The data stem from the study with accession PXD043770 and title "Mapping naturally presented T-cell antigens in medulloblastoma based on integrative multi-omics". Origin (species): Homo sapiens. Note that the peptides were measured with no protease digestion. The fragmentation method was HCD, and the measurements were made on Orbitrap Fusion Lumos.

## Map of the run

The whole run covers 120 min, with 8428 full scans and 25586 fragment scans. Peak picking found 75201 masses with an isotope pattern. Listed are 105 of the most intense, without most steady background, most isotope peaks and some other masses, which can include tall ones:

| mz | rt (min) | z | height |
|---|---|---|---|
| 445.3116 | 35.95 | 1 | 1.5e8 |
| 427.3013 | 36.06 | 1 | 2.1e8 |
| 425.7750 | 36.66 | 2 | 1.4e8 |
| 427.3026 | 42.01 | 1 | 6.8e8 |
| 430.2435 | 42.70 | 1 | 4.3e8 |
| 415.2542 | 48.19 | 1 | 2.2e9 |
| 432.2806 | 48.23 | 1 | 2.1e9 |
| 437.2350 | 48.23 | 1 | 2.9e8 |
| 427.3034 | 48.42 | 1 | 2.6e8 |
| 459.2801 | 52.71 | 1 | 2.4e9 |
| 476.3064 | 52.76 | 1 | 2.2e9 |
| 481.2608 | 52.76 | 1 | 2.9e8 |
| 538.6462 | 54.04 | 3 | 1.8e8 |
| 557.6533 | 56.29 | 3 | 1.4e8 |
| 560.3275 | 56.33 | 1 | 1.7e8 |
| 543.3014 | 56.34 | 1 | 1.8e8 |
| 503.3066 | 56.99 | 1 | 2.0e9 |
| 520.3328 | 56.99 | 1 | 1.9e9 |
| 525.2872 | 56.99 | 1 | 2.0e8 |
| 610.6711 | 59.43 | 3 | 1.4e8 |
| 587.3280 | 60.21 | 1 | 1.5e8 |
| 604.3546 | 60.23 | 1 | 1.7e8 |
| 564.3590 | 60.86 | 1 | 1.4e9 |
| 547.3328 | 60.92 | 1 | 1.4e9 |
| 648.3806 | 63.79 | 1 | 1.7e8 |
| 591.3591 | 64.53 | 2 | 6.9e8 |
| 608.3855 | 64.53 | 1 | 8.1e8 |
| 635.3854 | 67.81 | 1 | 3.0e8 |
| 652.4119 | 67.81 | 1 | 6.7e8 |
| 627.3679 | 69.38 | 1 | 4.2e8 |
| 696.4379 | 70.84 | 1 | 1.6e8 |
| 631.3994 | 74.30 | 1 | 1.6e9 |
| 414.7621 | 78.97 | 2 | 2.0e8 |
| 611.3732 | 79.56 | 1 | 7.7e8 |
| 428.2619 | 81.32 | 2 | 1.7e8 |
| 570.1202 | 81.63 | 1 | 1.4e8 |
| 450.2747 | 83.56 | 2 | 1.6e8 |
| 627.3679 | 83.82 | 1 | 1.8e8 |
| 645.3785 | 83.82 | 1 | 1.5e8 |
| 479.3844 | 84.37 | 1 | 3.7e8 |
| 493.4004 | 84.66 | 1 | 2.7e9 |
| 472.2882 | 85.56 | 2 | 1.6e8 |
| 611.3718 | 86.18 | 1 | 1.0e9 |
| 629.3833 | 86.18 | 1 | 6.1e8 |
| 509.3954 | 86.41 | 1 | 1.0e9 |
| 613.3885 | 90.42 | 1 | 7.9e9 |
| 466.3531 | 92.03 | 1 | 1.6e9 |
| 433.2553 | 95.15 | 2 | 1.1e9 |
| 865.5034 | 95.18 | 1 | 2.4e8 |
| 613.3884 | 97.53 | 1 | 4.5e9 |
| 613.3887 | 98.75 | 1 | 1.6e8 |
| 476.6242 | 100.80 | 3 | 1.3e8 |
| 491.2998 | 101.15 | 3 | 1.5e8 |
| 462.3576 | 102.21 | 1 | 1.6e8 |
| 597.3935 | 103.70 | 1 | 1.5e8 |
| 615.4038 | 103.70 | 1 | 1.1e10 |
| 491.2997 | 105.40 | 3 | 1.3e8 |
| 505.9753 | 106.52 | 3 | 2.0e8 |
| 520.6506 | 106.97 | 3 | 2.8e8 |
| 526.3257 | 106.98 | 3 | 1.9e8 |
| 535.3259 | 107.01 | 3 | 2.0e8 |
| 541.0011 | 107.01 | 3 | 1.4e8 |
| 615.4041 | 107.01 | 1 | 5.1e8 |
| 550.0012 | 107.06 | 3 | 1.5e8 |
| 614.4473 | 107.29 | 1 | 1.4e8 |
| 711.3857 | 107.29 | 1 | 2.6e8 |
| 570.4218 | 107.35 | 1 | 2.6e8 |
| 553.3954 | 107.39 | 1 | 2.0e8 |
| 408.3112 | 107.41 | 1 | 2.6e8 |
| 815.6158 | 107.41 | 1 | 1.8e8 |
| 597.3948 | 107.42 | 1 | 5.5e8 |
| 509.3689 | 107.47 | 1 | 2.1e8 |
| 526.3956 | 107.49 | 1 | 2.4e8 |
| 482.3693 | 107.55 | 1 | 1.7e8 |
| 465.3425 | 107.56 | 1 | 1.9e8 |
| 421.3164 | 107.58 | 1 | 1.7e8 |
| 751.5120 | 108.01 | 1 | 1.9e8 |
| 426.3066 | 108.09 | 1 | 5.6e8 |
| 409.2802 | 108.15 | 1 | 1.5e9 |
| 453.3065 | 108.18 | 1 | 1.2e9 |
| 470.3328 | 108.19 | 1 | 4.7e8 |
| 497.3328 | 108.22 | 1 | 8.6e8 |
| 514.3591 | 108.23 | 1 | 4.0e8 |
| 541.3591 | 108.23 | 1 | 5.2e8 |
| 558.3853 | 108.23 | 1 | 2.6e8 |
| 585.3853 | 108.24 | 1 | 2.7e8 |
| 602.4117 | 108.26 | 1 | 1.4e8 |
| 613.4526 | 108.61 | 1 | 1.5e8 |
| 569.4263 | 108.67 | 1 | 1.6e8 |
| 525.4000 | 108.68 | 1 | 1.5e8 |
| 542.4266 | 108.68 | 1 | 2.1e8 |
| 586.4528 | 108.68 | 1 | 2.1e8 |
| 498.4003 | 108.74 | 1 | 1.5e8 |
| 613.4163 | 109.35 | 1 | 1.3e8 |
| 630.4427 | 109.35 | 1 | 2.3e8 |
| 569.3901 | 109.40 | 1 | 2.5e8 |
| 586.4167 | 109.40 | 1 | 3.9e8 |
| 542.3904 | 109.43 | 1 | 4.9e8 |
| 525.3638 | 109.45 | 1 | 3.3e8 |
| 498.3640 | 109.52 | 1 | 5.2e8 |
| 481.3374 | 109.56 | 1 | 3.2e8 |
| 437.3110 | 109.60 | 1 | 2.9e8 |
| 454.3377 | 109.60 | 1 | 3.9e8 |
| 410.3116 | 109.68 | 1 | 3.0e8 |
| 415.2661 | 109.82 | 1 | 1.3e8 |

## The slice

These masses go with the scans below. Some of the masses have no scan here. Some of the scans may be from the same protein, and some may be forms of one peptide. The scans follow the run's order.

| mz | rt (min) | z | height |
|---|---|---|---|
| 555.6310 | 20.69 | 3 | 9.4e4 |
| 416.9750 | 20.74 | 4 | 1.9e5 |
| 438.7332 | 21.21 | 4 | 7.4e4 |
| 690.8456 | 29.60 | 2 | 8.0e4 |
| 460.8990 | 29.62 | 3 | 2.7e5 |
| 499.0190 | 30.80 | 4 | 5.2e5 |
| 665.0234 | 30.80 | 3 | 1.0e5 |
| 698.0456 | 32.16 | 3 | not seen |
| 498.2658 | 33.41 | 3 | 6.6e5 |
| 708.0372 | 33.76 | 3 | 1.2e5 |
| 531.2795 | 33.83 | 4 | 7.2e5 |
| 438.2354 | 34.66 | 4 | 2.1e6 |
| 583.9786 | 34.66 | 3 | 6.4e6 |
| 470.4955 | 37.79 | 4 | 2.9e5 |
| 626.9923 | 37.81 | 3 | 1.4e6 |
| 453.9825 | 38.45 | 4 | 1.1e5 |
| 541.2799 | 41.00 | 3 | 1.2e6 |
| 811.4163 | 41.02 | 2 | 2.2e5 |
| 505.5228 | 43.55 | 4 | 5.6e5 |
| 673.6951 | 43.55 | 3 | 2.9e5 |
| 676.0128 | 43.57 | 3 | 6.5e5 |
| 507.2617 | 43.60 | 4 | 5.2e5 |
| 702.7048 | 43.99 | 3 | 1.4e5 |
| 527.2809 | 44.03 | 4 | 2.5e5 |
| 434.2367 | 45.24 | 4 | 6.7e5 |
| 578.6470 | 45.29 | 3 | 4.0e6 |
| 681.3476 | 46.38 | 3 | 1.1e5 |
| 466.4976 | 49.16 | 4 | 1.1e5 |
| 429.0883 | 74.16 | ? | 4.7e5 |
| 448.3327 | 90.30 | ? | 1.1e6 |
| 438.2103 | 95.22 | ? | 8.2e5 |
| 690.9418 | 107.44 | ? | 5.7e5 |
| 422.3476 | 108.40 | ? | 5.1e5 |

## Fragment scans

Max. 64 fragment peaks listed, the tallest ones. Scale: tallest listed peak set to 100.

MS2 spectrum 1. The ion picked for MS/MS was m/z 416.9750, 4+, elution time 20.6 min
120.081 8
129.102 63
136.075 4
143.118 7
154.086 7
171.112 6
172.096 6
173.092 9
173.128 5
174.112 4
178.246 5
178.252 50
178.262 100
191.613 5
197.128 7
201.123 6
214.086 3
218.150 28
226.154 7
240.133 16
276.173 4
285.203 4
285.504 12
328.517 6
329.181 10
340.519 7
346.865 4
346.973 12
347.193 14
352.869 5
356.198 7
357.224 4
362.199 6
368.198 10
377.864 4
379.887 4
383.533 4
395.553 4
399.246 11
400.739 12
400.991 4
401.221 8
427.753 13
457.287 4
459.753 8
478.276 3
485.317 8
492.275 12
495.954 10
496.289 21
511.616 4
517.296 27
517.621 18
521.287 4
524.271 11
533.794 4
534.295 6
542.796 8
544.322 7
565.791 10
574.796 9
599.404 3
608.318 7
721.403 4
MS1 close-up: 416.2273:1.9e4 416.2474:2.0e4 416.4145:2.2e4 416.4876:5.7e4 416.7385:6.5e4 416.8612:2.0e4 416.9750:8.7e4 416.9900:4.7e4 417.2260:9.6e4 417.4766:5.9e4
Top hit: RKNPKFM[Oxidation]ETVAEKA
How sure: very high
Peak annotations: 218.150 [y(2)] | 517.296 [y(5)] | 347.193 [y(3)] | 524.271 [b(8)++] | 399.246 [b(3)] | 565.791 [b(9)-H2O++] | 329.181 [y(3)-H2O] | 574.796 [b(9)++] | 459.753 [b(7)++] | 120.081 [immonium F] | 201.123 [y(2)-NH3] | 191.613 [b(3)-NH3++] | 285.203 [b(2)] | 383.533 [b(9)+++]
Likely interfering peptide: ISRIKQSELSAKM[Oxidation]R [z=4] - 357.224 [b(3)] | 521.287 [y(4)] | 608.318 [y(5)] | 721.403 [y(6)]

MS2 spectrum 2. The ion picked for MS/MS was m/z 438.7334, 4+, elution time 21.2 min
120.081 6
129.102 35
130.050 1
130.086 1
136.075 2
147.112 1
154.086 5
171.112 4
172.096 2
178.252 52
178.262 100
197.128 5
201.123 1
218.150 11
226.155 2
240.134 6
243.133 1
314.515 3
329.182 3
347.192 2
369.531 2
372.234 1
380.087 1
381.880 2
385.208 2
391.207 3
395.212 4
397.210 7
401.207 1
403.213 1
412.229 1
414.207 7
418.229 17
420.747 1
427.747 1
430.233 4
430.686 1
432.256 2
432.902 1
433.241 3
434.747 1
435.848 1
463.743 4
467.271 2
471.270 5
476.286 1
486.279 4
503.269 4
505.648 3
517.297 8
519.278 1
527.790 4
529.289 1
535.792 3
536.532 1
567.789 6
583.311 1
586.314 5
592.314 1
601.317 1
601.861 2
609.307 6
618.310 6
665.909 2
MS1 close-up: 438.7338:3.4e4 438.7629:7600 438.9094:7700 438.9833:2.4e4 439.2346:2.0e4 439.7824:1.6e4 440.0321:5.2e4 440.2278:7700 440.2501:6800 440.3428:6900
Against scan 1, this peptide measures about 87.03 Da heavier. Recurring here: that scan's y(2), y(3) and y(5). Moved by the same mass, divided by the ion's charge: that scan's b(2) to 372.234 (b(3) here), b(3) to 486.279 (b(4) here), b(7)++ to 503.269 (b(8)++ here), b(8)++ to 567.789 (b(9)++ here), b(9)++ to 618.310 (b(10)++ here).
Top hit: SRKNPKFM[Oxidation]ETVAEKA
How sure: very high
Peak annotations: 418.229 [y(4)] | 218.150 [y(2)] | 517.297 [y(5)] | 609.307 [b(10)-H2O++] | 567.789 [b(9)++] | 120.081 [immonium F] | 618.310 [b(10)++] | 503.269 [b(8)++] | 486.279 [b(4)] | 329.182 [y(3)-H2O] | 347.192 [y(3)] | 201.123 [y(2)-NH3] | 401.207 [y(4)-NH3] | 420.747 [b(7)-H2O++] | 372.234 [b(3)] | 601.317 [y(6)-NH3]

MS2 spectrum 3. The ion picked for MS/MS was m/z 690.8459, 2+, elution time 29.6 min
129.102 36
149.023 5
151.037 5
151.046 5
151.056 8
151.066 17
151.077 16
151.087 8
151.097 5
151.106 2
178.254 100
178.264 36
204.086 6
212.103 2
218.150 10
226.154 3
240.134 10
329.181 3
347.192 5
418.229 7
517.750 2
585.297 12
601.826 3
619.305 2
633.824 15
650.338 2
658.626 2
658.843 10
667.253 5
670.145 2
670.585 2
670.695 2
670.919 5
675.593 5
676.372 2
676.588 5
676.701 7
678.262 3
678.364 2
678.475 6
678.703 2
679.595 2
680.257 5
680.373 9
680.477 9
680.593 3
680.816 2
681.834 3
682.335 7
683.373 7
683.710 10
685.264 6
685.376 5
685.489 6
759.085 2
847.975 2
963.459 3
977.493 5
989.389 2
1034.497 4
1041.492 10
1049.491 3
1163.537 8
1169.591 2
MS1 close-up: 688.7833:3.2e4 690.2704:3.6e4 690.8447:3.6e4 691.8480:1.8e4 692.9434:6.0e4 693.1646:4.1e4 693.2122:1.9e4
Relative to scan 2, the neutral mass is about 371.23 Da lighter. The peaks in common include scan 2's y(2), y(3) and y(4).
Top hit: NPKFM[Oxidation]ETVAEKA
How sure: very high
Peak annotations: 633.824 [y(11)++] | 585.297 [y(10)++] | 658.843 [p-CH4SO++] | 218.150 [y(2)] | 1041.492 [y(9)] | 1163.537 [b(10)] | 682.335 [p-NH3++] | 418.229 [y(4)] | 977.493 [y(9)-CH4SO] | 347.192 [y(3)] | 1034.497 [b(9)] | 963.459 [b(8)] | 601.826 [y(11)-CH4SO++] | 681.834 [p-H2O++] | 329.181 [y(3)-H2O] | 1169.591 [y(10)] | 212.103 [b(2)] | 517.750 [b(9)++]

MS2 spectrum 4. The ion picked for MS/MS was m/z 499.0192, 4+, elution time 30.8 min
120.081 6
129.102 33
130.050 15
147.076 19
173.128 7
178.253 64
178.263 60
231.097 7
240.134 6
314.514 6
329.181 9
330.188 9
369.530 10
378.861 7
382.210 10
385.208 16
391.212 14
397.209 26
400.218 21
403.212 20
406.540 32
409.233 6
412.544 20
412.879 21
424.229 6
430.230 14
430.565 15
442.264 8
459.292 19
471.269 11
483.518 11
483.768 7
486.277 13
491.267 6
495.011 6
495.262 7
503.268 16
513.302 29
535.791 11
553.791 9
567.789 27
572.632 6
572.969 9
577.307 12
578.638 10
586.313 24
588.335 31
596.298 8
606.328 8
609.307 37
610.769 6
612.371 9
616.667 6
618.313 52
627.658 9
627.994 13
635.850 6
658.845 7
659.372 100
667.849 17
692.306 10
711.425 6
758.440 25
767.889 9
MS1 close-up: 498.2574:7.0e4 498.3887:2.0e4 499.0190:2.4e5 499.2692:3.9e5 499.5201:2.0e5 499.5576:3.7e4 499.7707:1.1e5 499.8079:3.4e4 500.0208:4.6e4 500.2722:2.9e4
Against scan 2, the neutral mass is about 241.14 Da heavier. Shared peaks include scan 2's b(4), b(8)++, b(9)++ and b(10)++. Moved by the same mass: that scan's y(2) to 459.292 (y(4) here), y(3) to 588.335 (y(5) here), y(4) to 659.372 (y(6) here), y(5) to 758.440 (y(7) here).
Top hit: SRKNPKFM[Oxidation]ETVAEKALQ
How sure: very high
Peak annotations: 659.372 [y(6)] | 618.313 [b(10)++] | 609.307 [b(10)-H2O++] | 588.335 [y(5)] | 567.789 [b(9)++] | 758.440 [y(7)] | 412.879 [b(10)+++ isotope] | 400.218 [int. AEKA] | 412.544 [b(10)+++] | 147.076 [y(1)] | 459.292 [y(4)] | 667.849 [b(11)++] | 503.268 [b(8)++] | 130.050 [y(1)-NH3] | 486.277 [b(4)] | 578.638 [b(15)+++] | 330.188 [y(6)++] | 329.181 [int. AEK] | 767.889 [b(13)++] | 442.264 [y(4)-NH3] | 378.861 [b(9)+++] | 231.097 [int. ET] | 658.845 [b(11)-H2O++] | 120.081 [immonium F] | 711.425 [b(6)]

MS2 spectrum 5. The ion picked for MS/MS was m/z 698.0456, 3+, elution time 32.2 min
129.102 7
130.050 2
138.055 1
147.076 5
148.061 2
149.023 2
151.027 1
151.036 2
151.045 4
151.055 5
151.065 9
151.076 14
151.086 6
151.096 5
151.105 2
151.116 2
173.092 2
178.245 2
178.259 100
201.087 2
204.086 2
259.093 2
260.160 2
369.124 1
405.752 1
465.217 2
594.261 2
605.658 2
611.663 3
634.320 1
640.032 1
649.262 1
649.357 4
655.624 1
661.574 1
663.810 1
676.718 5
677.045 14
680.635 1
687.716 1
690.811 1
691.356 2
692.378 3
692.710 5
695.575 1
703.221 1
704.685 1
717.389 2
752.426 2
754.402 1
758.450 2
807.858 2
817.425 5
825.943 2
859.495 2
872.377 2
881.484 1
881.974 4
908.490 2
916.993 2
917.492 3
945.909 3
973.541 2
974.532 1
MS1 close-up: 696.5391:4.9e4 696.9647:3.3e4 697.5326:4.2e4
Compared with scan 4, this peptide measures about 99.07 Da heavier. Recurring here: scan 4's y(1) and y(7). Moved by the same mass, divided by the ion's charge: scan 4's b(11)++ to 717.389 (b(12)++ here), b(13)++ to 817.425 (b(14)++ here).
Top hit: VSRKNPKFM[Oxidation]ETVAEKALQ
How sure: high
Peak annotations: 692.710 [p-NH3+++ isotope] | 817.425 [b(14)++] | 147.076 [y(1)] | 676.718 [p-CH4SO+++] | 917.492 [b(16)++ isotope] | 692.378 [p-NH3+++] | 916.993 [b(16)++] | 260.160 [y(2)] | 973.541 [b(17)++] | 717.389 [b(12)++] | 130.050 [y(1)-NH3] | 859.495 [y(8)] | 758.450 [y(7)] | 908.490 [b(16)-NH3++] | 405.752 [b(7)++] | 881.484 [b(15)++] | 754.402 [y(13)++]

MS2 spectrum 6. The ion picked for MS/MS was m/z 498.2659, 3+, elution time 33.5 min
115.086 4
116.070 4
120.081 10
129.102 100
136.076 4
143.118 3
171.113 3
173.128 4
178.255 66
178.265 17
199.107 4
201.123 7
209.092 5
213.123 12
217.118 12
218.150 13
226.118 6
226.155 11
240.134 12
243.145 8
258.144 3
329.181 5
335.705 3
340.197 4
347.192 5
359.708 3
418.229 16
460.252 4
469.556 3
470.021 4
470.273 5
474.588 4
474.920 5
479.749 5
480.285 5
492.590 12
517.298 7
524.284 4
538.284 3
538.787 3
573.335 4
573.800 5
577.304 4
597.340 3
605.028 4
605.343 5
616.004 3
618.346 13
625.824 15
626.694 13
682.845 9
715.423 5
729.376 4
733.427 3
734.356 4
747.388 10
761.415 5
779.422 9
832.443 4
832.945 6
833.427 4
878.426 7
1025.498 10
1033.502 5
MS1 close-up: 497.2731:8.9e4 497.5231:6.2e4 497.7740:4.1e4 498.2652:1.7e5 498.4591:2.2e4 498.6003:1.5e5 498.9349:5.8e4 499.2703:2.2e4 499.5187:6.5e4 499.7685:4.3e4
Compared with scan 3, the neutral mass is about 112.10 Da heavier. Recurring here: that scan's y(2), y(3) and y(4). Moved by the same mass, divided by the ion's charge: scan 3's b(9)++ to 573.800 (b(10)++ here).
Top hit: KNPKFMETVAEKA
How sure: very high
Peak annotations: 418.229 [y(4)] | 625.824 [y(11)++] | 218.150 [y(2)] | 618.346 [y(6)] | 492.590 [p-NH3+++] | 747.388 [y(7)] | 120.081 [immonium F] | 1025.498 [y(9)] | 682.845 [y(12)++] | 243.145 [b(2)] | 517.298 [y(5)] | 878.426 [y(8)] | 201.123 [y(2)-NH3] | 226.118 [b(2)-NH3] | 329.181 [y(3)-H2O] | 347.192 [y(3)] | 573.800 [b(10)++] | 729.376 [b(6)-NH3] | 577.304 [y(10)++] | 734.356 [int. PKFMET] | 340.197 [b(3)] | 538.787 [b(9)++ isotope] | 538.284 [b(9)++]

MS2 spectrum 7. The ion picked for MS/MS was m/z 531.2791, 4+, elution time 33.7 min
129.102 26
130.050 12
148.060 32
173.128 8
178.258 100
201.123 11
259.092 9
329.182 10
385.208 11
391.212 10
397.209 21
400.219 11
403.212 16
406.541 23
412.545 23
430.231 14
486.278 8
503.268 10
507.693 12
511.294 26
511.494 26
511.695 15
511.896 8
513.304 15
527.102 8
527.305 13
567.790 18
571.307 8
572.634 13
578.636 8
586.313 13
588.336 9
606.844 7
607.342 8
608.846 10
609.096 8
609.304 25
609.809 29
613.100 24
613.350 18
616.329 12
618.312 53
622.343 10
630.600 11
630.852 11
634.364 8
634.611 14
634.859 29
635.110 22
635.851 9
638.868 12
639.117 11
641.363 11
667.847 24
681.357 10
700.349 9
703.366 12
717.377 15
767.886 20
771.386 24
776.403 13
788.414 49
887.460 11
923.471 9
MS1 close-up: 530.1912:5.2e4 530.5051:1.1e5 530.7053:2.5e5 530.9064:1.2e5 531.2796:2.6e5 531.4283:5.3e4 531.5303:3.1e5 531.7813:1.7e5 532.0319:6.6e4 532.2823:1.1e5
Relative to scan 4, this peptide measures about 129.04 Da heavier. Shared peaks include that scan's b(4), b(8)++, b(9)++, b(10)++, b(10)+++, b(11)++, b(13)++ and b(15)+++. Moved by the same mass: scan 4's y(4) to 588.336 (y(5) here), y(5) to 717.377 (y(6) here), y(6) to 788.414 (y(7) here).
Top hit: SRKNPKFM[Oxidation]ETVAEKALQE
How sure: very high
Peak annotations: 618.312 [b(10)++] | 788.414 [y(7)] | 148.060 [y(1)] | 609.809 [b(10)-H2O++ isotope] | 609.304 [b(10)-H2O++] | 771.386 [y(7)-NH3] | 667.847 [b(11)++] | 412.545 [b(10)+++] | 767.886 [b(13)++] | 567.790 [b(9)++] | 717.377 [y(6)] | 616.329 [b(16)+++] | 130.050 [y(1)-H2O] | 703.366 [b(12)++] | 400.219 [int. AEKA] | 329.182 [int. AEK] | 503.268 [b(8)++] | 700.349 [y(6)-NH3] | 588.336 [y(5)] | 259.092 [y(2)-NH3] | 578.636 [b(15)+++] | 486.278 [b(4)] | 571.307 [y(5)-NH3]

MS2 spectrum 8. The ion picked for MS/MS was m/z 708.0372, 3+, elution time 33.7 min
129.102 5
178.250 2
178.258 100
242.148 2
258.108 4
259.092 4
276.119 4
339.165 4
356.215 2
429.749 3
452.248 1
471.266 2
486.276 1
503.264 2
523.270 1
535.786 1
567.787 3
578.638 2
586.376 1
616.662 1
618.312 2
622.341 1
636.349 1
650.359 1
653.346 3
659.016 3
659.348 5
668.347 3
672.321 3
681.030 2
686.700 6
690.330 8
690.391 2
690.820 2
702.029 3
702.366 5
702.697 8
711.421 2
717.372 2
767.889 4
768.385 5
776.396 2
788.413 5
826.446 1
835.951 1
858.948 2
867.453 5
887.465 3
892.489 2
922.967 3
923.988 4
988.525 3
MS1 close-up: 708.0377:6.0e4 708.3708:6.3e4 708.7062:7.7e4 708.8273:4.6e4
Same neutral mass as scan 7, at another charge and at about the same time. Recurring here: scan 7's b(4), b(8)++, b(9)++, b(10)++, b(13)++, y(6) and y(7).
Top hit: SRKNPKFM[Oxidation]ETVAEKALQE
How sure: very high
Peak annotations: 702.697 [p-NH3+++ isotope] | 686.700 [p-CH4SO+++] | 702.366 [p-NH3+++] | 788.413 [y(7)] | 768.385 [b(13)++ isotope] | 867.453 [b(15)++] | 276.119 [y(2)] | 259.092 [y(2)-NH3] | 258.108 [y(2)-H2O] | 767.889 [b(13)++] | 923.988 [b(16)++] | 988.525 [y(9)] | 702.029 [p-H2O+++] | 567.787 [b(9)++] | 429.749 [b(7)++] | 356.215 [b(6)++] | 618.312 [b(10)++] | 711.421 [b(6)] | 717.372 [y(6)] | 503.264 [b(8)++] | 858.948 [b(15)-NH3++] | 486.276 [b(4)]

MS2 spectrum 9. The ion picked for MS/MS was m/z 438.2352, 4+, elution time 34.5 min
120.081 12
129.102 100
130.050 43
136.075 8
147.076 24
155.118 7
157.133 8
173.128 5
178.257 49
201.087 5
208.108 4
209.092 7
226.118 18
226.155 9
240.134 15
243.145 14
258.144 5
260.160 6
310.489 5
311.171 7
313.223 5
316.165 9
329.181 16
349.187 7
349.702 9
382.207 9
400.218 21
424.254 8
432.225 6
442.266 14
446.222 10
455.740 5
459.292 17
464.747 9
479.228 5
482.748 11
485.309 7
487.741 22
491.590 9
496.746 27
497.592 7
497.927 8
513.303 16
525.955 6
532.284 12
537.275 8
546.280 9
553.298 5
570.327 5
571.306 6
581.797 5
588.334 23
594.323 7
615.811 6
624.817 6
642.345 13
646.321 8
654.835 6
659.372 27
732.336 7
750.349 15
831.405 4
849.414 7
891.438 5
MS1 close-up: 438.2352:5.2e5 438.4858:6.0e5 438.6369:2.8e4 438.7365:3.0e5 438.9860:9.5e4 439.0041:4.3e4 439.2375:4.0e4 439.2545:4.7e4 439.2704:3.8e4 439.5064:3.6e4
Relative to scan 4, the neutral mass is about 243.14 Da lighter. Shared peaks include that scan's y(1), y(4), y(5) and y(6). Moved by the same mass, divided by the ion's charge: that scan's b(4) to 243.145 (b(2) here), b(9)++ to 446.222 (b(7)++ here), b(10)++ to 496.746 (b(8)++ here), b(11)++ to 546.280 (b(9)++ here), b(13)++ to 646.321 (b(11)++ here).
Top hit: KNPKFM[Oxidation]ETVAEKALQ
How sure: very high
Peak annotations: 130.050 [y(1)-NH3] | 659.372 [y(6)] | 496.746 [b(8)++] | 147.076 [y(1)] | 588.334 [y(5)] | 487.741 [b(8)-H2O++] | 400.218 [int. AEKA] | 226.118 [b(2)-NH3] | 459.292 [y(4)] | 329.181 [int. AEK] | 240.134 [int. EK-H2O] | 750.349 [int. PKFM[Oxidation]ET] | 243.145 [b(2)] | 442.266 [y(4)-NH3] | 642.345 [y(6)-NH3] | 120.081 [immonium F] | 446.222 [b(7)++] | 546.280 [b(9)++] | 226.155 [int. PK] | 537.275 [b(9)-H2O++] | 646.321 [b(11)++] | 497.927 [b(13)+++ isotope] | 497.592 [b(13)+++] | 311.171 [int. AEK-H2O] | 571.306 [y(5)-NH3] | 260.160 [y(2)] | 581.797 [b(10)++] | 258.144 [int. EK] | 570.327 [y(5)-H2O] | 313.223 [int. KAL] | 201.087 [int. AE] | 891.438 [b(7)]

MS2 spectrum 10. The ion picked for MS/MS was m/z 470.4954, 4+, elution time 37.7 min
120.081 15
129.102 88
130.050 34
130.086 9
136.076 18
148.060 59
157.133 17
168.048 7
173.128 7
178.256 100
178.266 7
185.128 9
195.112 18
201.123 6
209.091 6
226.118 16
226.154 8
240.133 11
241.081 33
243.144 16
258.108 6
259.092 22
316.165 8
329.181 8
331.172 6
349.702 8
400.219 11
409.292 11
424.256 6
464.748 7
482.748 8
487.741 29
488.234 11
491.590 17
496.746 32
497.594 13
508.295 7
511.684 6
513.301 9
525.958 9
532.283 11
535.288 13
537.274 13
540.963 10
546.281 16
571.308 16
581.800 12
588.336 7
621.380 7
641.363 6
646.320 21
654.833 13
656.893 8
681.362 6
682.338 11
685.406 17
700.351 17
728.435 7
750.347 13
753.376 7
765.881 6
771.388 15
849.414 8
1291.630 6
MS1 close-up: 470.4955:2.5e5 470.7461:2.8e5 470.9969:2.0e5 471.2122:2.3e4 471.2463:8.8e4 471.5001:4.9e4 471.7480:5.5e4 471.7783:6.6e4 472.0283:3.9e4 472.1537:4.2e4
Compared with scan 9, the neutral mass is about 129.04 Da heavier. Recurring here: that scan's b(2), b(8)++, b(9)++, b(10)++, b(11)++ and b(13)+++. Moved by the same mass: scan 9's y(4) to 588.336 (y(5) here).
Top hit: KNPKFM[Oxidation]ETVAEKALQE
How sure: very high
Peak annotations: 148.060 [y(1)] | 130.050 [y(1)-H2O] | 496.746 [b(8)++] | 487.741 [b(8)-H2O++] | 259.092 [y(2)-NH3] | 646.320 [b(11)++] | 700.351 [y(6)-NH3] | 571.308 [y(5)-NH3] | 226.118 [b(2)-NH3] | 546.281 [b(9)++] | 243.144 [b(2)] | 771.388 [y(7)-NH3] | 120.081 [immonium F] | 497.594 [b(13)+++] | 537.274 [b(9)-H2O++] | 750.347 [int. PKFM[Oxidation]ET] | 535.288 [b(14)+++] | 581.800 [b(10)++] | 488.234 [b(8)-NH3++] | 400.219 [int. AEKA] | 329.181 [int. AEK] | 588.336 [y(5)] | 258.108 [y(2)-H2O] | 1291.630 [b(11)]

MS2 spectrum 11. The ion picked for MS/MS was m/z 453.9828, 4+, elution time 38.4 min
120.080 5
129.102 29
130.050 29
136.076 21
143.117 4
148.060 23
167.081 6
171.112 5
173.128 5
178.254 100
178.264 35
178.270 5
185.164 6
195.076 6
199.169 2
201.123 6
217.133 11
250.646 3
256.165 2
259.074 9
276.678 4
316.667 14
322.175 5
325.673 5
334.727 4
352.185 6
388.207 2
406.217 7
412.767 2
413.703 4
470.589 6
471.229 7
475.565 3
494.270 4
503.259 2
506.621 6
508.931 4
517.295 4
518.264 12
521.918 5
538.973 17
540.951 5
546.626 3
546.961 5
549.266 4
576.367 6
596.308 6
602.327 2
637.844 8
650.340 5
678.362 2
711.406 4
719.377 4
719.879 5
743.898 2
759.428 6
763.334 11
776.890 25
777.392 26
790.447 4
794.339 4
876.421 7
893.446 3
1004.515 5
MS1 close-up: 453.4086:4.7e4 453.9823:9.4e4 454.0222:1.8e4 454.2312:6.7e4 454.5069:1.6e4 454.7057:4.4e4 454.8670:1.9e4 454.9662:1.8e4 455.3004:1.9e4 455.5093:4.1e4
Top hit: AQRDYELKKAAYDIE
How sure: very high
Peak annotations: 130.050 [y(1)-H2O] | 777.392 [b(13)++ isotope] | 776.890 [b(13)++] | 148.060 [y(1)] | 136.076 [immonium Y] | 518.264 [b(13)+++] | 763.334 [b(6)] | 637.844 [b(11)++] | 471.229 [b(4)] | 876.421 [b(7)] | 719.879 [b(12)++ isotope] | 1004.515 [b(8)] | 719.377 [b(12)++] | 602.327 [b(10)++]

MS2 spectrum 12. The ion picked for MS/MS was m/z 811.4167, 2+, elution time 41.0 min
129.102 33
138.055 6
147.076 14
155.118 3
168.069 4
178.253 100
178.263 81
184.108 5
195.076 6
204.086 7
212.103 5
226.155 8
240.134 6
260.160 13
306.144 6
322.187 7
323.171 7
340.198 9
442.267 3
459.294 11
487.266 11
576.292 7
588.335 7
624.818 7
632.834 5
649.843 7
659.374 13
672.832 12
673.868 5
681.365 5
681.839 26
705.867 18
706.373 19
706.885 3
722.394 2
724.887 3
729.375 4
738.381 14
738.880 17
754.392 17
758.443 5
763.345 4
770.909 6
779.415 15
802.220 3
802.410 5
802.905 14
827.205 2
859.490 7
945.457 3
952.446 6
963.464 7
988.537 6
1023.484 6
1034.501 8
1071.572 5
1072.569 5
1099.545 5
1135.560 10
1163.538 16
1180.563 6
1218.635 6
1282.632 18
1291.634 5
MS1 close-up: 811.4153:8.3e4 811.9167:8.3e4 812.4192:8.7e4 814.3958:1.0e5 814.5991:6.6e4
Relative to scan 9, this peptide measures about 128.09 Da lighter. Recurring here: that scan's y(1), y(2), y(4), y(5) and y(6). Moved by the same mass: scan 9's b(7) to 763.345 (b(6) here).
Top hit: NPKFM[Oxidation]ETVAEKALQ
How sure: very high
Peak annotations: 681.839 [b(12)++] | 706.373 [y(12)++ isotope] | 1282.632 [y(11)] | 705.867 [y(12)++] | 738.880 [b(13)++ isotope] | 754.392 [y(13)++] | 1163.538 [b(10)] | 779.415 [p-CH4SO++] | 738.381 [b(13)++] | 147.076 [y(1)] | 802.905 [p-NH3++] | 659.374 [y(6)] | 260.160 [y(2)] | 672.832 [b(12)-H2O++] | 487.266 [b(4)] | 459.294 [y(4)] | 1135.560 [y(10)] | 340.198 [b(3)] | 226.155 [int. PK] | 1034.501 [b(9)] | 323.171 [b(3)-NH3] | 588.335 [y(5)] | 963.464 [b(8)] | 322.187 [b(3)-H2O] | 859.490 [y(8)] | 1218.635 [y(11)-CH4SO] | 195.076 [b(2)-NH3] | 988.537 [y(9)] | 1072.569 [y(10)-CH4SO isotope] | 212.103 [b(2)] | 758.443 [y(7)] | 184.108 [a(2)] | 1099.545 [b(10)-CH4SO] | 802.410 [p-H2O++] | 1291.634 [b(11)] | 1071.572 [y(10)-CH4SO] | 673.868 [y(12)-CH4SO++] | 729.375 [b(13)-H2O++] | 763.345 [b(6)] | 945.457 [b(8)-H2O] | 442.267 [y(4)-NH3] | 722.394 [y(13)-CH4SO++]

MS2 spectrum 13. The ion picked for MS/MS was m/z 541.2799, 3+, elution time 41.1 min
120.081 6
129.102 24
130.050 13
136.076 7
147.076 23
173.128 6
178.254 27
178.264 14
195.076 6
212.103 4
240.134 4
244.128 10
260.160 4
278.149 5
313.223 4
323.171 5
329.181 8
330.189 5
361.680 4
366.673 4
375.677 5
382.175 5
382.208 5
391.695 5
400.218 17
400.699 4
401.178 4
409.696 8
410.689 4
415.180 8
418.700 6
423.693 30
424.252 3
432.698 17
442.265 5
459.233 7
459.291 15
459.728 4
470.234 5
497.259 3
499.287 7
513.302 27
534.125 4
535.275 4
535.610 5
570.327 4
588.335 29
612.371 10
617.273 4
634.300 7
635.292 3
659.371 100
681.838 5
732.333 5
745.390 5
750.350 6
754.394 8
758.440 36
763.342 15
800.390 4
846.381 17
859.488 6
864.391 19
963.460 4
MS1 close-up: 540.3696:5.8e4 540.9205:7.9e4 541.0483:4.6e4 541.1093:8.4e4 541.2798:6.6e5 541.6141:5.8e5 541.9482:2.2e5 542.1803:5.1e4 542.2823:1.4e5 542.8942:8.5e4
The same neutral mass as scan 12, in a different charge state and at about the same time. Recurring here: scan 12's y(1), y(2), y(4), y(5), y(6), y(7), y(8) and y(13)++.
Top hit: NPKFM[Oxidation]ETVAEKALQ
How sure: very high
Peak annotations: 659.371 [y(6)] | 758.440 [y(7)] | 423.693 [b(7)-H2O++] | 588.335 [y(5)] | 147.076 [y(1)] | 864.391 [b(7)] | 400.218 [int. AEKA] | 846.381 [b(7)-H2O] | 432.698 [b(7)++] | 459.291 [y(4)] | 763.342 [b(6)] | 130.050 [y(1)-NH3] | 754.394 [y(13)++] | 329.181 [int. AEK] | 634.300 [b(5)] | 750.350 [int. PKFM[Oxidation]ET] | 195.076 [b(2)-NH3] | 120.081 [immonium F] | 859.488 [y(8)] | 681.838 [b(12)++] | 535.610 [p-H2O+++ isotope] | 330.189 [y(6)++] | 442.265 [y(4)-NH3] | 382.175 [b(6)++] | 745.390 [y(13)-H2O++] | 470.234 [b(4)-NH3] | 323.171 [b(3)-NH3] | 260.160 [y(2)] | 535.275 [p-H2O+++] | 963.460 [b(8)] | 570.327 [y(5)-H2O] | 212.103 [b(2)] | 800.390 [b(7)-CH4SO] | 313.223 [int. KAL] | 617.273 [b(5)-NH3]

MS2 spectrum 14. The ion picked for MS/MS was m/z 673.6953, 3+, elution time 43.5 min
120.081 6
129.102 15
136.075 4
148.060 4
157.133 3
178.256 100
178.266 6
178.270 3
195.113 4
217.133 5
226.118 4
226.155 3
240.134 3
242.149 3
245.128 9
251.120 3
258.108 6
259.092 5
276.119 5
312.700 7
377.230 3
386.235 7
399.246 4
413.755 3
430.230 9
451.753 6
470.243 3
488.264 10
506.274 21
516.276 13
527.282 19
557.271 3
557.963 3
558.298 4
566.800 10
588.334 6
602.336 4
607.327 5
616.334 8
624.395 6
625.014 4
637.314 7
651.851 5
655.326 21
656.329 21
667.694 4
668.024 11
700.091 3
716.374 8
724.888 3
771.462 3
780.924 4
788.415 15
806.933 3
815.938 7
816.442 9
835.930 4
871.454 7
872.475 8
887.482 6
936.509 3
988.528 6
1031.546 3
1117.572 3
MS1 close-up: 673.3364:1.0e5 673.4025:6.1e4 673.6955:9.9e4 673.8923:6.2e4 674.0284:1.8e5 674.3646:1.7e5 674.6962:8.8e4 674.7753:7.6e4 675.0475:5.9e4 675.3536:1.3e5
Compared with scan 7, the neutral mass is about 103.02 Da lighter. The peaks in common include that scan's y(1), y(5) and y(7). Shifted by that mass, divided by the ion's charge: that scan's b(8)++ to 451.753 (b(7)++ here), b(9)++ to 516.276 (b(8)++ here), b(10)++ to 566.800 (b(9)++ here), b(11)++ to 616.334 (b(10)++ here), b(12)++ to 651.851 (b(11)++ here).
Top hit: RKNPKFMETVAEKALQE
How sure: very high
Peak annotations: 788.415 [y(7)] | 516.276 [b(8)++] | 668.024 [p-NH3+++] | 566.800 [b(9)++] | 816.442 [b(14)++ isotope] | 872.475 [b(15)++] | 616.334 [b(10)++] | 716.374 [b(12)++] | 815.938 [b(14)++] | 386.235 [b(6)++] | 312.700 [b(5)++] | 988.528 [y(9)] | 451.753 [b(7)++] | 887.482 [y(8)] | 258.108 [y(2)-H2O] | 588.334 [y(5)] | 120.081 [immonium F] | 624.395 [b(5)] | 259.092 [y(2)-NH3] | 651.851 [b(11)++] | 607.327 [b(10)-H2O++] | 276.119 [y(2)] | 667.694 [p-H2O+++] | 399.246 [b(3)] | 148.060 [y(1)] | 377.230 [b(6)-H2O++] | 936.509 [b(16)++] | 806.933 [b(14)-H2O++] | 1117.572 [y(10)] | 1031.546 [b(8)] | 771.462 [b(6)]

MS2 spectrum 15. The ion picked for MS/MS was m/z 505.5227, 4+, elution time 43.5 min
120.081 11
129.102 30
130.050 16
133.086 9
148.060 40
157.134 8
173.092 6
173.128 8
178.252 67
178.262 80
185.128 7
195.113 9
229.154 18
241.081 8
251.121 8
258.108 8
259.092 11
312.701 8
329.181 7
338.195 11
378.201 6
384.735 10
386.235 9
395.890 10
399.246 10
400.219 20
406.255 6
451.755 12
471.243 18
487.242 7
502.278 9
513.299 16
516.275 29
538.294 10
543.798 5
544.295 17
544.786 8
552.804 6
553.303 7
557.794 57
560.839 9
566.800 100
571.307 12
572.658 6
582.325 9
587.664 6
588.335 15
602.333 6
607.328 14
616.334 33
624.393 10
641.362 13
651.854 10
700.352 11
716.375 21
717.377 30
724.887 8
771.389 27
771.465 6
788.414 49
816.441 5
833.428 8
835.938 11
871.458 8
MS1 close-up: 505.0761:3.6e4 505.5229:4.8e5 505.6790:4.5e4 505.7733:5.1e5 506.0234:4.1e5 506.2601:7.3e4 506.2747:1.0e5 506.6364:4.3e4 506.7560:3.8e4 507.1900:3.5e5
The same neutral mass as scan 14, in a different charge state and at about the same time. The peaks in common include that scan's b(8)++, b(9)++, b(10)++, b(11)++, b(12)++, y(1), y(5) and y(7).
Top hit: RKNPKFMETVAEKALQE
How sure: very high
Peak annotations: 566.800 [b(9)++] | 557.794 [b(9)-H2O++] | 788.414 [y(7)] | 148.060 [y(1)] | 616.334 [b(10)++] | 717.377 [y(6)] | 516.275 [b(8)++] | 771.389 [y(7)-NH3] | 716.375 [b(12)++] | 400.219 [int. AEKA] | 544.295 [b(14)+++] | 130.050 [y(1)-H2O] | 588.335 [y(5)] | 607.328 [b(10)-H2O++] | 451.755 [b(7)++] | 571.307 [y(5)-NH3] | 259.092 [y(2)-NH3] | 700.352 [y(6)-NH3] | 120.081 [immonium F] | 651.854 [b(11)++] | 624.393 [b(5)] | 399.246 [b(3)] | 386.235 [b(6)++] | 258.108 [y(2)-H2O] | 157.134 [int. AL-CO] | 312.701 [b(5)++] | 329.181 [int. AEK] | 185.128 [int. AL] | 378.201 [b(9)+++] | 771.465 [b(6)]

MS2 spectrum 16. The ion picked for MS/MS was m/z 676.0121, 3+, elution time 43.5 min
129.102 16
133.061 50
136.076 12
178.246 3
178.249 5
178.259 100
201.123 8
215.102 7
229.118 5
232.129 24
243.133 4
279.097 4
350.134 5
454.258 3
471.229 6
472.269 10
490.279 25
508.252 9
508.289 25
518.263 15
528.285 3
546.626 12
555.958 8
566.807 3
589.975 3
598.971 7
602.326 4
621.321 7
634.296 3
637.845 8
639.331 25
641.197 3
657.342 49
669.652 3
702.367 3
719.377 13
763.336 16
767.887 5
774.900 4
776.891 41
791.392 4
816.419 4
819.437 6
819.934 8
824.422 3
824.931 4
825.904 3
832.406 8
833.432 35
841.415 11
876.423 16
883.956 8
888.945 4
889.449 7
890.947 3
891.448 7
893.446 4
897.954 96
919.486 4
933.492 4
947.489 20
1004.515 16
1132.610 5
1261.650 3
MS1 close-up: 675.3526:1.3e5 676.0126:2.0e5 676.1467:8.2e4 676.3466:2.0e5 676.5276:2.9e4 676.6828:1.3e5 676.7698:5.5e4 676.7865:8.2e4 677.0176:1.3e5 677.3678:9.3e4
Relative to scan 11, the neutral mass is about 213.11 Da heavier. The peaks in common include that scan's b(4), b(6), b(7), b(8), b(10)++, b(11)++, b(12)++ and b(13)++.
Top hit: AQRDYELKKAAYDIEVN
How sure: very high
Peak annotations: 897.954 [b(15)++] | 133.061 [y(1)] | 776.891 [b(13)++] | 833.432 [b(14)++] | 232.129 [y(2)] | 947.489 [b(16)++] | 763.336 [b(6)] | 1004.515 [b(8)] | 876.423 [b(7)] | 719.377 [b(12)++] | 136.076 [immonium Y] | 201.123 [int. DI-CO] | 637.845 [b(11)++] | 215.102 [y(2)-NH3] | 889.449 [b(15)-NH3++] | 471.229 [b(4)] | 229.118 [int. DI] | 767.887 [b(13)-H2O++] | 1132.610 [b(9)] | 350.134 [int. AYD] | 602.326 [b(10)++] | 888.945 [b(15)-H2O++] | 279.097 [int. DY] | 243.133 [int. EL] | 824.931 [b(14)-H2O++ isotope] | 566.807 [b(9)++] | 634.296 [b(5)] | 824.422 [b(14)-H2O++]

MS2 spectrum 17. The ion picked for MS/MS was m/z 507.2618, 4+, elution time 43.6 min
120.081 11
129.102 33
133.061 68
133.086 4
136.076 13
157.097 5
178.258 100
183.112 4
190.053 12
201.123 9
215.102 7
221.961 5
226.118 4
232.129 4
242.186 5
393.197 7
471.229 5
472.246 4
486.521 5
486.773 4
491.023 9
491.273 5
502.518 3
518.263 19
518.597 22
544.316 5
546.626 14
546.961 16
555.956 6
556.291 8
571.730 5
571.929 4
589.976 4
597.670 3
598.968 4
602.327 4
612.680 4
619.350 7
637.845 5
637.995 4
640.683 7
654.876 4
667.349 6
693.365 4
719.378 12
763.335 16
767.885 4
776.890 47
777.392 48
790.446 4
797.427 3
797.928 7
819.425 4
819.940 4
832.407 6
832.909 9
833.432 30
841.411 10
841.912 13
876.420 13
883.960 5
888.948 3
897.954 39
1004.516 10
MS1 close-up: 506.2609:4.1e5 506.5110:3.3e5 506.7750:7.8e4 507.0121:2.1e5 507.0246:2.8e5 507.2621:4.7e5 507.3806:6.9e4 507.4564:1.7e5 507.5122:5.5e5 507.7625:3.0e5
The same neutral mass as scan 16, in a different charge state and at about the same time. Shared peaks include that scan's b(10)++, b(11)++, b(12)++, b(13)++, b(14)++, b(15)++, y(1) and y(2).
Top hit: AQRDYELKKAAYDIEVN
How sure: very high
Peak annotations: 133.061 [y(1)] | 777.392 [b(13)++ isotope] | 776.890 [b(13)++] | 897.954 [b(15)++] | 833.432 [b(14)++] | 518.597 [b(13)+++ isotope] | 518.263 [b(13)+++] | 763.335 [b(6)] | 876.420 [b(7)] | 136.076 [immonium Y] | 719.378 [b(12)++] | 1004.516 [b(8)] | 556.291 [b(14)+++ isotope] | 215.102 [y(2)-NH3] | 555.956 [b(14)+++] | 637.845 [b(11)++] | 471.229 [b(4)] | 242.186 [int. LK] | 767.885 [b(13)-H2O++] | 598.968 [b(15)+++] | 602.327 [b(10)++] | 232.129 [y(2)] | 888.948 [b(15)-H2O++]

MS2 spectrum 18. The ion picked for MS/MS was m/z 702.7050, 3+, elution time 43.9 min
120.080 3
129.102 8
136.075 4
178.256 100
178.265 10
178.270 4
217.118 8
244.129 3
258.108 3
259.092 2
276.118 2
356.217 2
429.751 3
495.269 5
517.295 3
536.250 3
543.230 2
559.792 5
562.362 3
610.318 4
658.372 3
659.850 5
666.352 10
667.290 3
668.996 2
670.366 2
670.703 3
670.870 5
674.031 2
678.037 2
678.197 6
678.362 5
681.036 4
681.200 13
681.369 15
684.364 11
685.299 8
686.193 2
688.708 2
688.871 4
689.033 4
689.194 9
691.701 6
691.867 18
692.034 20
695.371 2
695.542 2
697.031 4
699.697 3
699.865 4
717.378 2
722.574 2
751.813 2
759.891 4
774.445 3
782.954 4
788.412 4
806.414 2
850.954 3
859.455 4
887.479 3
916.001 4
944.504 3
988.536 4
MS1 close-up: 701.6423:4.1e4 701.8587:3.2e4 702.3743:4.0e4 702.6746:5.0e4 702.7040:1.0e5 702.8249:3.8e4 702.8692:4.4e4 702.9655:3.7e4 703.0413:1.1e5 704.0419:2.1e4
Relative to scan 7, the neutral mass is about 15.99 Da lighter. Recurring here: scan 7's y(6) and y(7). Shifted by that mass, divided by the ion's charge: that scan's b(8)++ to 495.269, b(9)++ to 559.792, b(10)++ to 610.318, b(11)++ to 659.850, b(12)++ to 695.371.
Top hit: SRKNPKFMETVAEKALQE
How sure: very high
Peak annotations: 495.269 [b(8)++] | 559.792 [b(9)++] | 659.850 [b(11)++] | 759.891 [b(13)++] | 916.001 [b(16)++] | 788.412 [y(7)] | 697.031 [p-NH3+++] | 859.455 [b(15)++] | 610.318 [b(10)++] | 988.536 [y(9)] | 120.080 [immonium F] | 429.751 [b(7)++] | 258.108 [y(2)-H2O] | 887.479 [y(8)] | 850.954 [b(15)-NH3++] | 276.118 [y(2)] | 717.378 [y(6)] | 695.371 [b(12)++] | 356.217 [b(6)++] | 259.092 [y(2)-NH3]

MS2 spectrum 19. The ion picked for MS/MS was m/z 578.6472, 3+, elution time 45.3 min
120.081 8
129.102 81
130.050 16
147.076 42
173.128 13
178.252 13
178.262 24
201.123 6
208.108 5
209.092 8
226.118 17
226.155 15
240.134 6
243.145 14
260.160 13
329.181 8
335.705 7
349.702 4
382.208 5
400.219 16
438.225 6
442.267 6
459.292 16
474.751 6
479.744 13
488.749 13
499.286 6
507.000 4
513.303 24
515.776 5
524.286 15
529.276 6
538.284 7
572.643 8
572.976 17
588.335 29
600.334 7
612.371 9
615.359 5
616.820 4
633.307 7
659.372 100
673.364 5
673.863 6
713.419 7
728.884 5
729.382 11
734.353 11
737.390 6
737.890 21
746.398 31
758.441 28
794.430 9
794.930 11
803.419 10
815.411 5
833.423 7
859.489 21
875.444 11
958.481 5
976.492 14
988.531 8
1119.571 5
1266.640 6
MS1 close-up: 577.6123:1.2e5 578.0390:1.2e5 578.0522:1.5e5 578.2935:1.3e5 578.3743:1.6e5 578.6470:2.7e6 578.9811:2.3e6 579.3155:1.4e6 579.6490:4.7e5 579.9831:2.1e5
Against scan 9, this peptide measures about 15.99 Da lighter. Shared peaks include that scan's b(2), y(1), y(2), y(4), y(5) and y(6). Shifted by that mass, divided by the ion's charge: scan 9's b(7) to 875.444, b(7)++ to 438.225, b(8)++ to 488.749, b(9)++ to 538.284.
Top hit: KNPKFMETVAEKALQ
How sure: very high
Peak annotations: 659.372 [y(6)] | 147.076 [y(1)] | 746.398 [b(6)] | 588.335 [y(5)] | 758.441 [y(7)] | 859.489 [y(8)] | 737.890 [b(13)++] | 226.118 [b(2)-NH3] | 572.976 [p-NH3+++] | 130.050 [y(1)-NH3] | 459.292 [y(4)] | 400.219 [int. AEKA] | 226.155 [int. PK] | 976.492 [b(8)] | 243.145 [b(2)] | 488.749 [b(8)++] | 260.160 [y(2)] | 173.128 [int. TV-CO] | 479.744 [b(8)-H2O++] | 734.353 [int. PKFMET] | 794.930 [b(14)++ isotope] | 875.444 [b(7)] | 729.382 [b(6)-NH3] | 803.419 [y(14)++] | 794.430 [b(14)++] | 329.181 [int. AEK] | 988.531 [y(9)] | 120.081 [immonium F] | 572.643 [p-H2O+++] | 633.307 [int. PKFME] | 538.284 [b(9)++] | 1266.640 [y(11)] | 438.225 [b(7)++] | 529.276 [b(9)-H2O++] | 442.267 [y(4)-NH3] | 201.123 [int. TV] | 737.390 [y(13)-H2O++] | 958.481 [b(8)-H2O] | 728.884 [b(13)-H2O++] | 1119.571 [y(10)] | 615.359 [b(5)]

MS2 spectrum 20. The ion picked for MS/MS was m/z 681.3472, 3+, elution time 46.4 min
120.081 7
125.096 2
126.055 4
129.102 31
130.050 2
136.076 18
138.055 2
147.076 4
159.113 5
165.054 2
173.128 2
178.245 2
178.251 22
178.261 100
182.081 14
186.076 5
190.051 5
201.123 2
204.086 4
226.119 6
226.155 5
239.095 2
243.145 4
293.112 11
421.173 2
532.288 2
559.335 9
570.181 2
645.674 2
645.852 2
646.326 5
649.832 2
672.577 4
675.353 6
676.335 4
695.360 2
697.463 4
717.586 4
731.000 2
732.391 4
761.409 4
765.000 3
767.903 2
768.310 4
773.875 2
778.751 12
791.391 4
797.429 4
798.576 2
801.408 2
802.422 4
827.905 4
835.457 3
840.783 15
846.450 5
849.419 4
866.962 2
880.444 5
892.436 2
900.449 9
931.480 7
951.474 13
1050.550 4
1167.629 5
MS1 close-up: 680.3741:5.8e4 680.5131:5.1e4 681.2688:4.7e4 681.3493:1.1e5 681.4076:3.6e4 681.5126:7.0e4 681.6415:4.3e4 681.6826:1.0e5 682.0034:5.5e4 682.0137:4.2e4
Against scan 9, the neutral mass is about 292.11 Da heavier. Shared peaks include that scan's b(2) and b(11)++. Shifted by that mass: that scan's y(5) to 880.444 (y(7) here), y(6) to 951.474 (y(8) here).
Top hit: KNPKFM[Oxidation]ETVAEKALQEY
How sure: high
Peak annotations: 136.076 [immonium Y] | 182.081 [y(1)] | 951.474 [y(8)] | 293.112 [y(2)-H2O] | 900.449 [y(15)++] | 120.081 [immonium F] | 675.353 [p-H2O+++] | 226.119 [b(2)-NH3] | 880.444 [y(7)] | 646.326 [b(11)++] | 802.422 [b(14)++] | 243.145 [b(2)] | 1050.550 [y(9)] | 421.173 [y(3)-H2O]

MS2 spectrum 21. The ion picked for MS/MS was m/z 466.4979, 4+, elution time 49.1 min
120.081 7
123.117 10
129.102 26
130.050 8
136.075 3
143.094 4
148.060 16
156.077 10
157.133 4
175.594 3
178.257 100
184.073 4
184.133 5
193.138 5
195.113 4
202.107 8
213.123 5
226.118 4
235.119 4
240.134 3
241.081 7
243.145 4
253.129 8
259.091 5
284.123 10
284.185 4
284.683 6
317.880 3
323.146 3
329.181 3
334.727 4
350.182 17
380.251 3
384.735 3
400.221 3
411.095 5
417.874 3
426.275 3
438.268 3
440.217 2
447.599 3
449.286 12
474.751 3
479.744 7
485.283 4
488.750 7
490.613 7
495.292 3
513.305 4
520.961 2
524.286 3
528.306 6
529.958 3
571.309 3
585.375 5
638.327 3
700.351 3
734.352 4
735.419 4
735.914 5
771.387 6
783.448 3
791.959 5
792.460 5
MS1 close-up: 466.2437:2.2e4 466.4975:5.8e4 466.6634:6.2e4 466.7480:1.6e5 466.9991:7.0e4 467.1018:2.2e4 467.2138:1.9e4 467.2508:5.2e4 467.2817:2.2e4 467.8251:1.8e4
Compared with scan 10, the neutral mass is about 15.99 Da lighter. Recurring here: scan 10's b(2) and y(1). Moved by the same mass, divided by the ion's charge: that scan's b(8)++ to 488.750, b(11)++ to 638.327, b(14)+++ to 529.958.
Top hit: KNPKFMETVAEKALQE
How sure: high
Peak annotations: 148.060 [y(1)] | 130.050 [y(1)-H2O] | 488.750 [b(8)++] | 120.081 [immonium F] | 479.744 [b(8)-H2O++] | 771.387 [y(7)-NH3] | 259.091 [y(2)-NH3] | 734.352 [int. PKFMET] | 226.118 [b(2)-NH3] | 243.145 [b(2)] | 638.327 [b(11)++] | 700.351 [y(6)-NH3] | 400.221 [int. AEKA] | 329.181 [int. AEK] | 529.958 [b(14)+++] | 571.309 [y(5)-NH3]

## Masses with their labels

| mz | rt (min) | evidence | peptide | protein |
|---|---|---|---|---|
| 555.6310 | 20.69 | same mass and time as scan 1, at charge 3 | RKNPKFM[Oxidation]ETVAEKA | CLU |
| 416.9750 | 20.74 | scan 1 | RKNPKFM[Oxidation]ETVAEKA | CLU |
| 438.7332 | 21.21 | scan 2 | SRKNPKFM[Oxidation]ETVAEKA | CLU |
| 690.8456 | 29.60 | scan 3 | NPKFM[Oxidation]ETVAEKA | CLU |
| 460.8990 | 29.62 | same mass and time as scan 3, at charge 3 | NPKFM[Oxidation]ETVAEKA | CLU |
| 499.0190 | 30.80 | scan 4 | SRKNPKFM[Oxidation]ETVAEKALQ | CLU |
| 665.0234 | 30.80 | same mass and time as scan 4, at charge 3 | SRKNPKFM[Oxidation]ETVAEKALQ | CLU |
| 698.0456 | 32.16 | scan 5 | VSRKNPKFM[Oxidation]ETVAEKALQ | CLU |
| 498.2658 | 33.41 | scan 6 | KNPKFMETVAEKA | CLU |
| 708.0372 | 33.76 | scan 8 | SRKNPKFM[Oxidation]ETVAEKALQE | CLU |
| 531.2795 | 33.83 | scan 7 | SRKNPKFM[Oxidation]ETVAEKALQE | CLU |
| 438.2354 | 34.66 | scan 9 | KNPKFM[Oxidation]ETVAEKALQ | CLU |
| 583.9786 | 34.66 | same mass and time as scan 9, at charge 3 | KNPKFM[Oxidation]ETVAEKALQ | CLU |
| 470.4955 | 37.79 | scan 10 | KNPKFM[Oxidation]ETVAEKALQE | CLU |
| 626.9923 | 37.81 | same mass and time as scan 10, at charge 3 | KNPKFM[Oxidation]ETVAEKALQE | CLU |
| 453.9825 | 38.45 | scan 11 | AQRDYELKKAAYDIE | FLOT1 |
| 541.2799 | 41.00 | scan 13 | NPKFM[Oxidation]ETVAEKALQ | CLU |
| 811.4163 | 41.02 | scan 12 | NPKFM[Oxidation]ETVAEKALQ | CLU |
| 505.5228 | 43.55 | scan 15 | RKNPKFMETVAEKALQE | CLU |
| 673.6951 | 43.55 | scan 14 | RKNPKFMETVAEKALQE | CLU |
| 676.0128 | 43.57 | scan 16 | AQRDYELKKAAYDIEVN | FLOT1 |
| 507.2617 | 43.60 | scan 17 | AQRDYELKKAAYDIEVN | FLOT1 |
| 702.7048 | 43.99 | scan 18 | SRKNPKFMETVAEKALQE | CLU |
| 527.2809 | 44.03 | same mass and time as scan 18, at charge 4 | SRKNPKFMETVAEKALQE | CLU |
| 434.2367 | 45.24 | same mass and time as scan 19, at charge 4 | KNPKFMETVAEKALQ | CLU |
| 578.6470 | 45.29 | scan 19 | KNPKFMETVAEKALQ | CLU |
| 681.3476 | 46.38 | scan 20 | KNPKFM[Oxidation]ETVAEKALQEY | CLU |
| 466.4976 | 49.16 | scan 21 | KNPKFMETVAEKALQE | CLU |
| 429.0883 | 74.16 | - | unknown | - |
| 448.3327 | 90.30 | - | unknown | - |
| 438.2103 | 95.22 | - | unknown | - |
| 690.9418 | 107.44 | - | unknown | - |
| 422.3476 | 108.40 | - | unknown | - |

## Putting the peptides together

- Scans 1, 2, 3, 4, 5, 6, 7, 8, 9, 10, 12, 13, 14, 15, 18, 19, 20 and 21: 12 peptides of Clusterin (CLU, P10909). These scans cover residues 423-442 of its 449 residues.
- Scans 11, 16 and 17: 2 peptides of Flotillin-1 (FLOT1, O75955). These scans cover residues 212-228 of its 427 residues.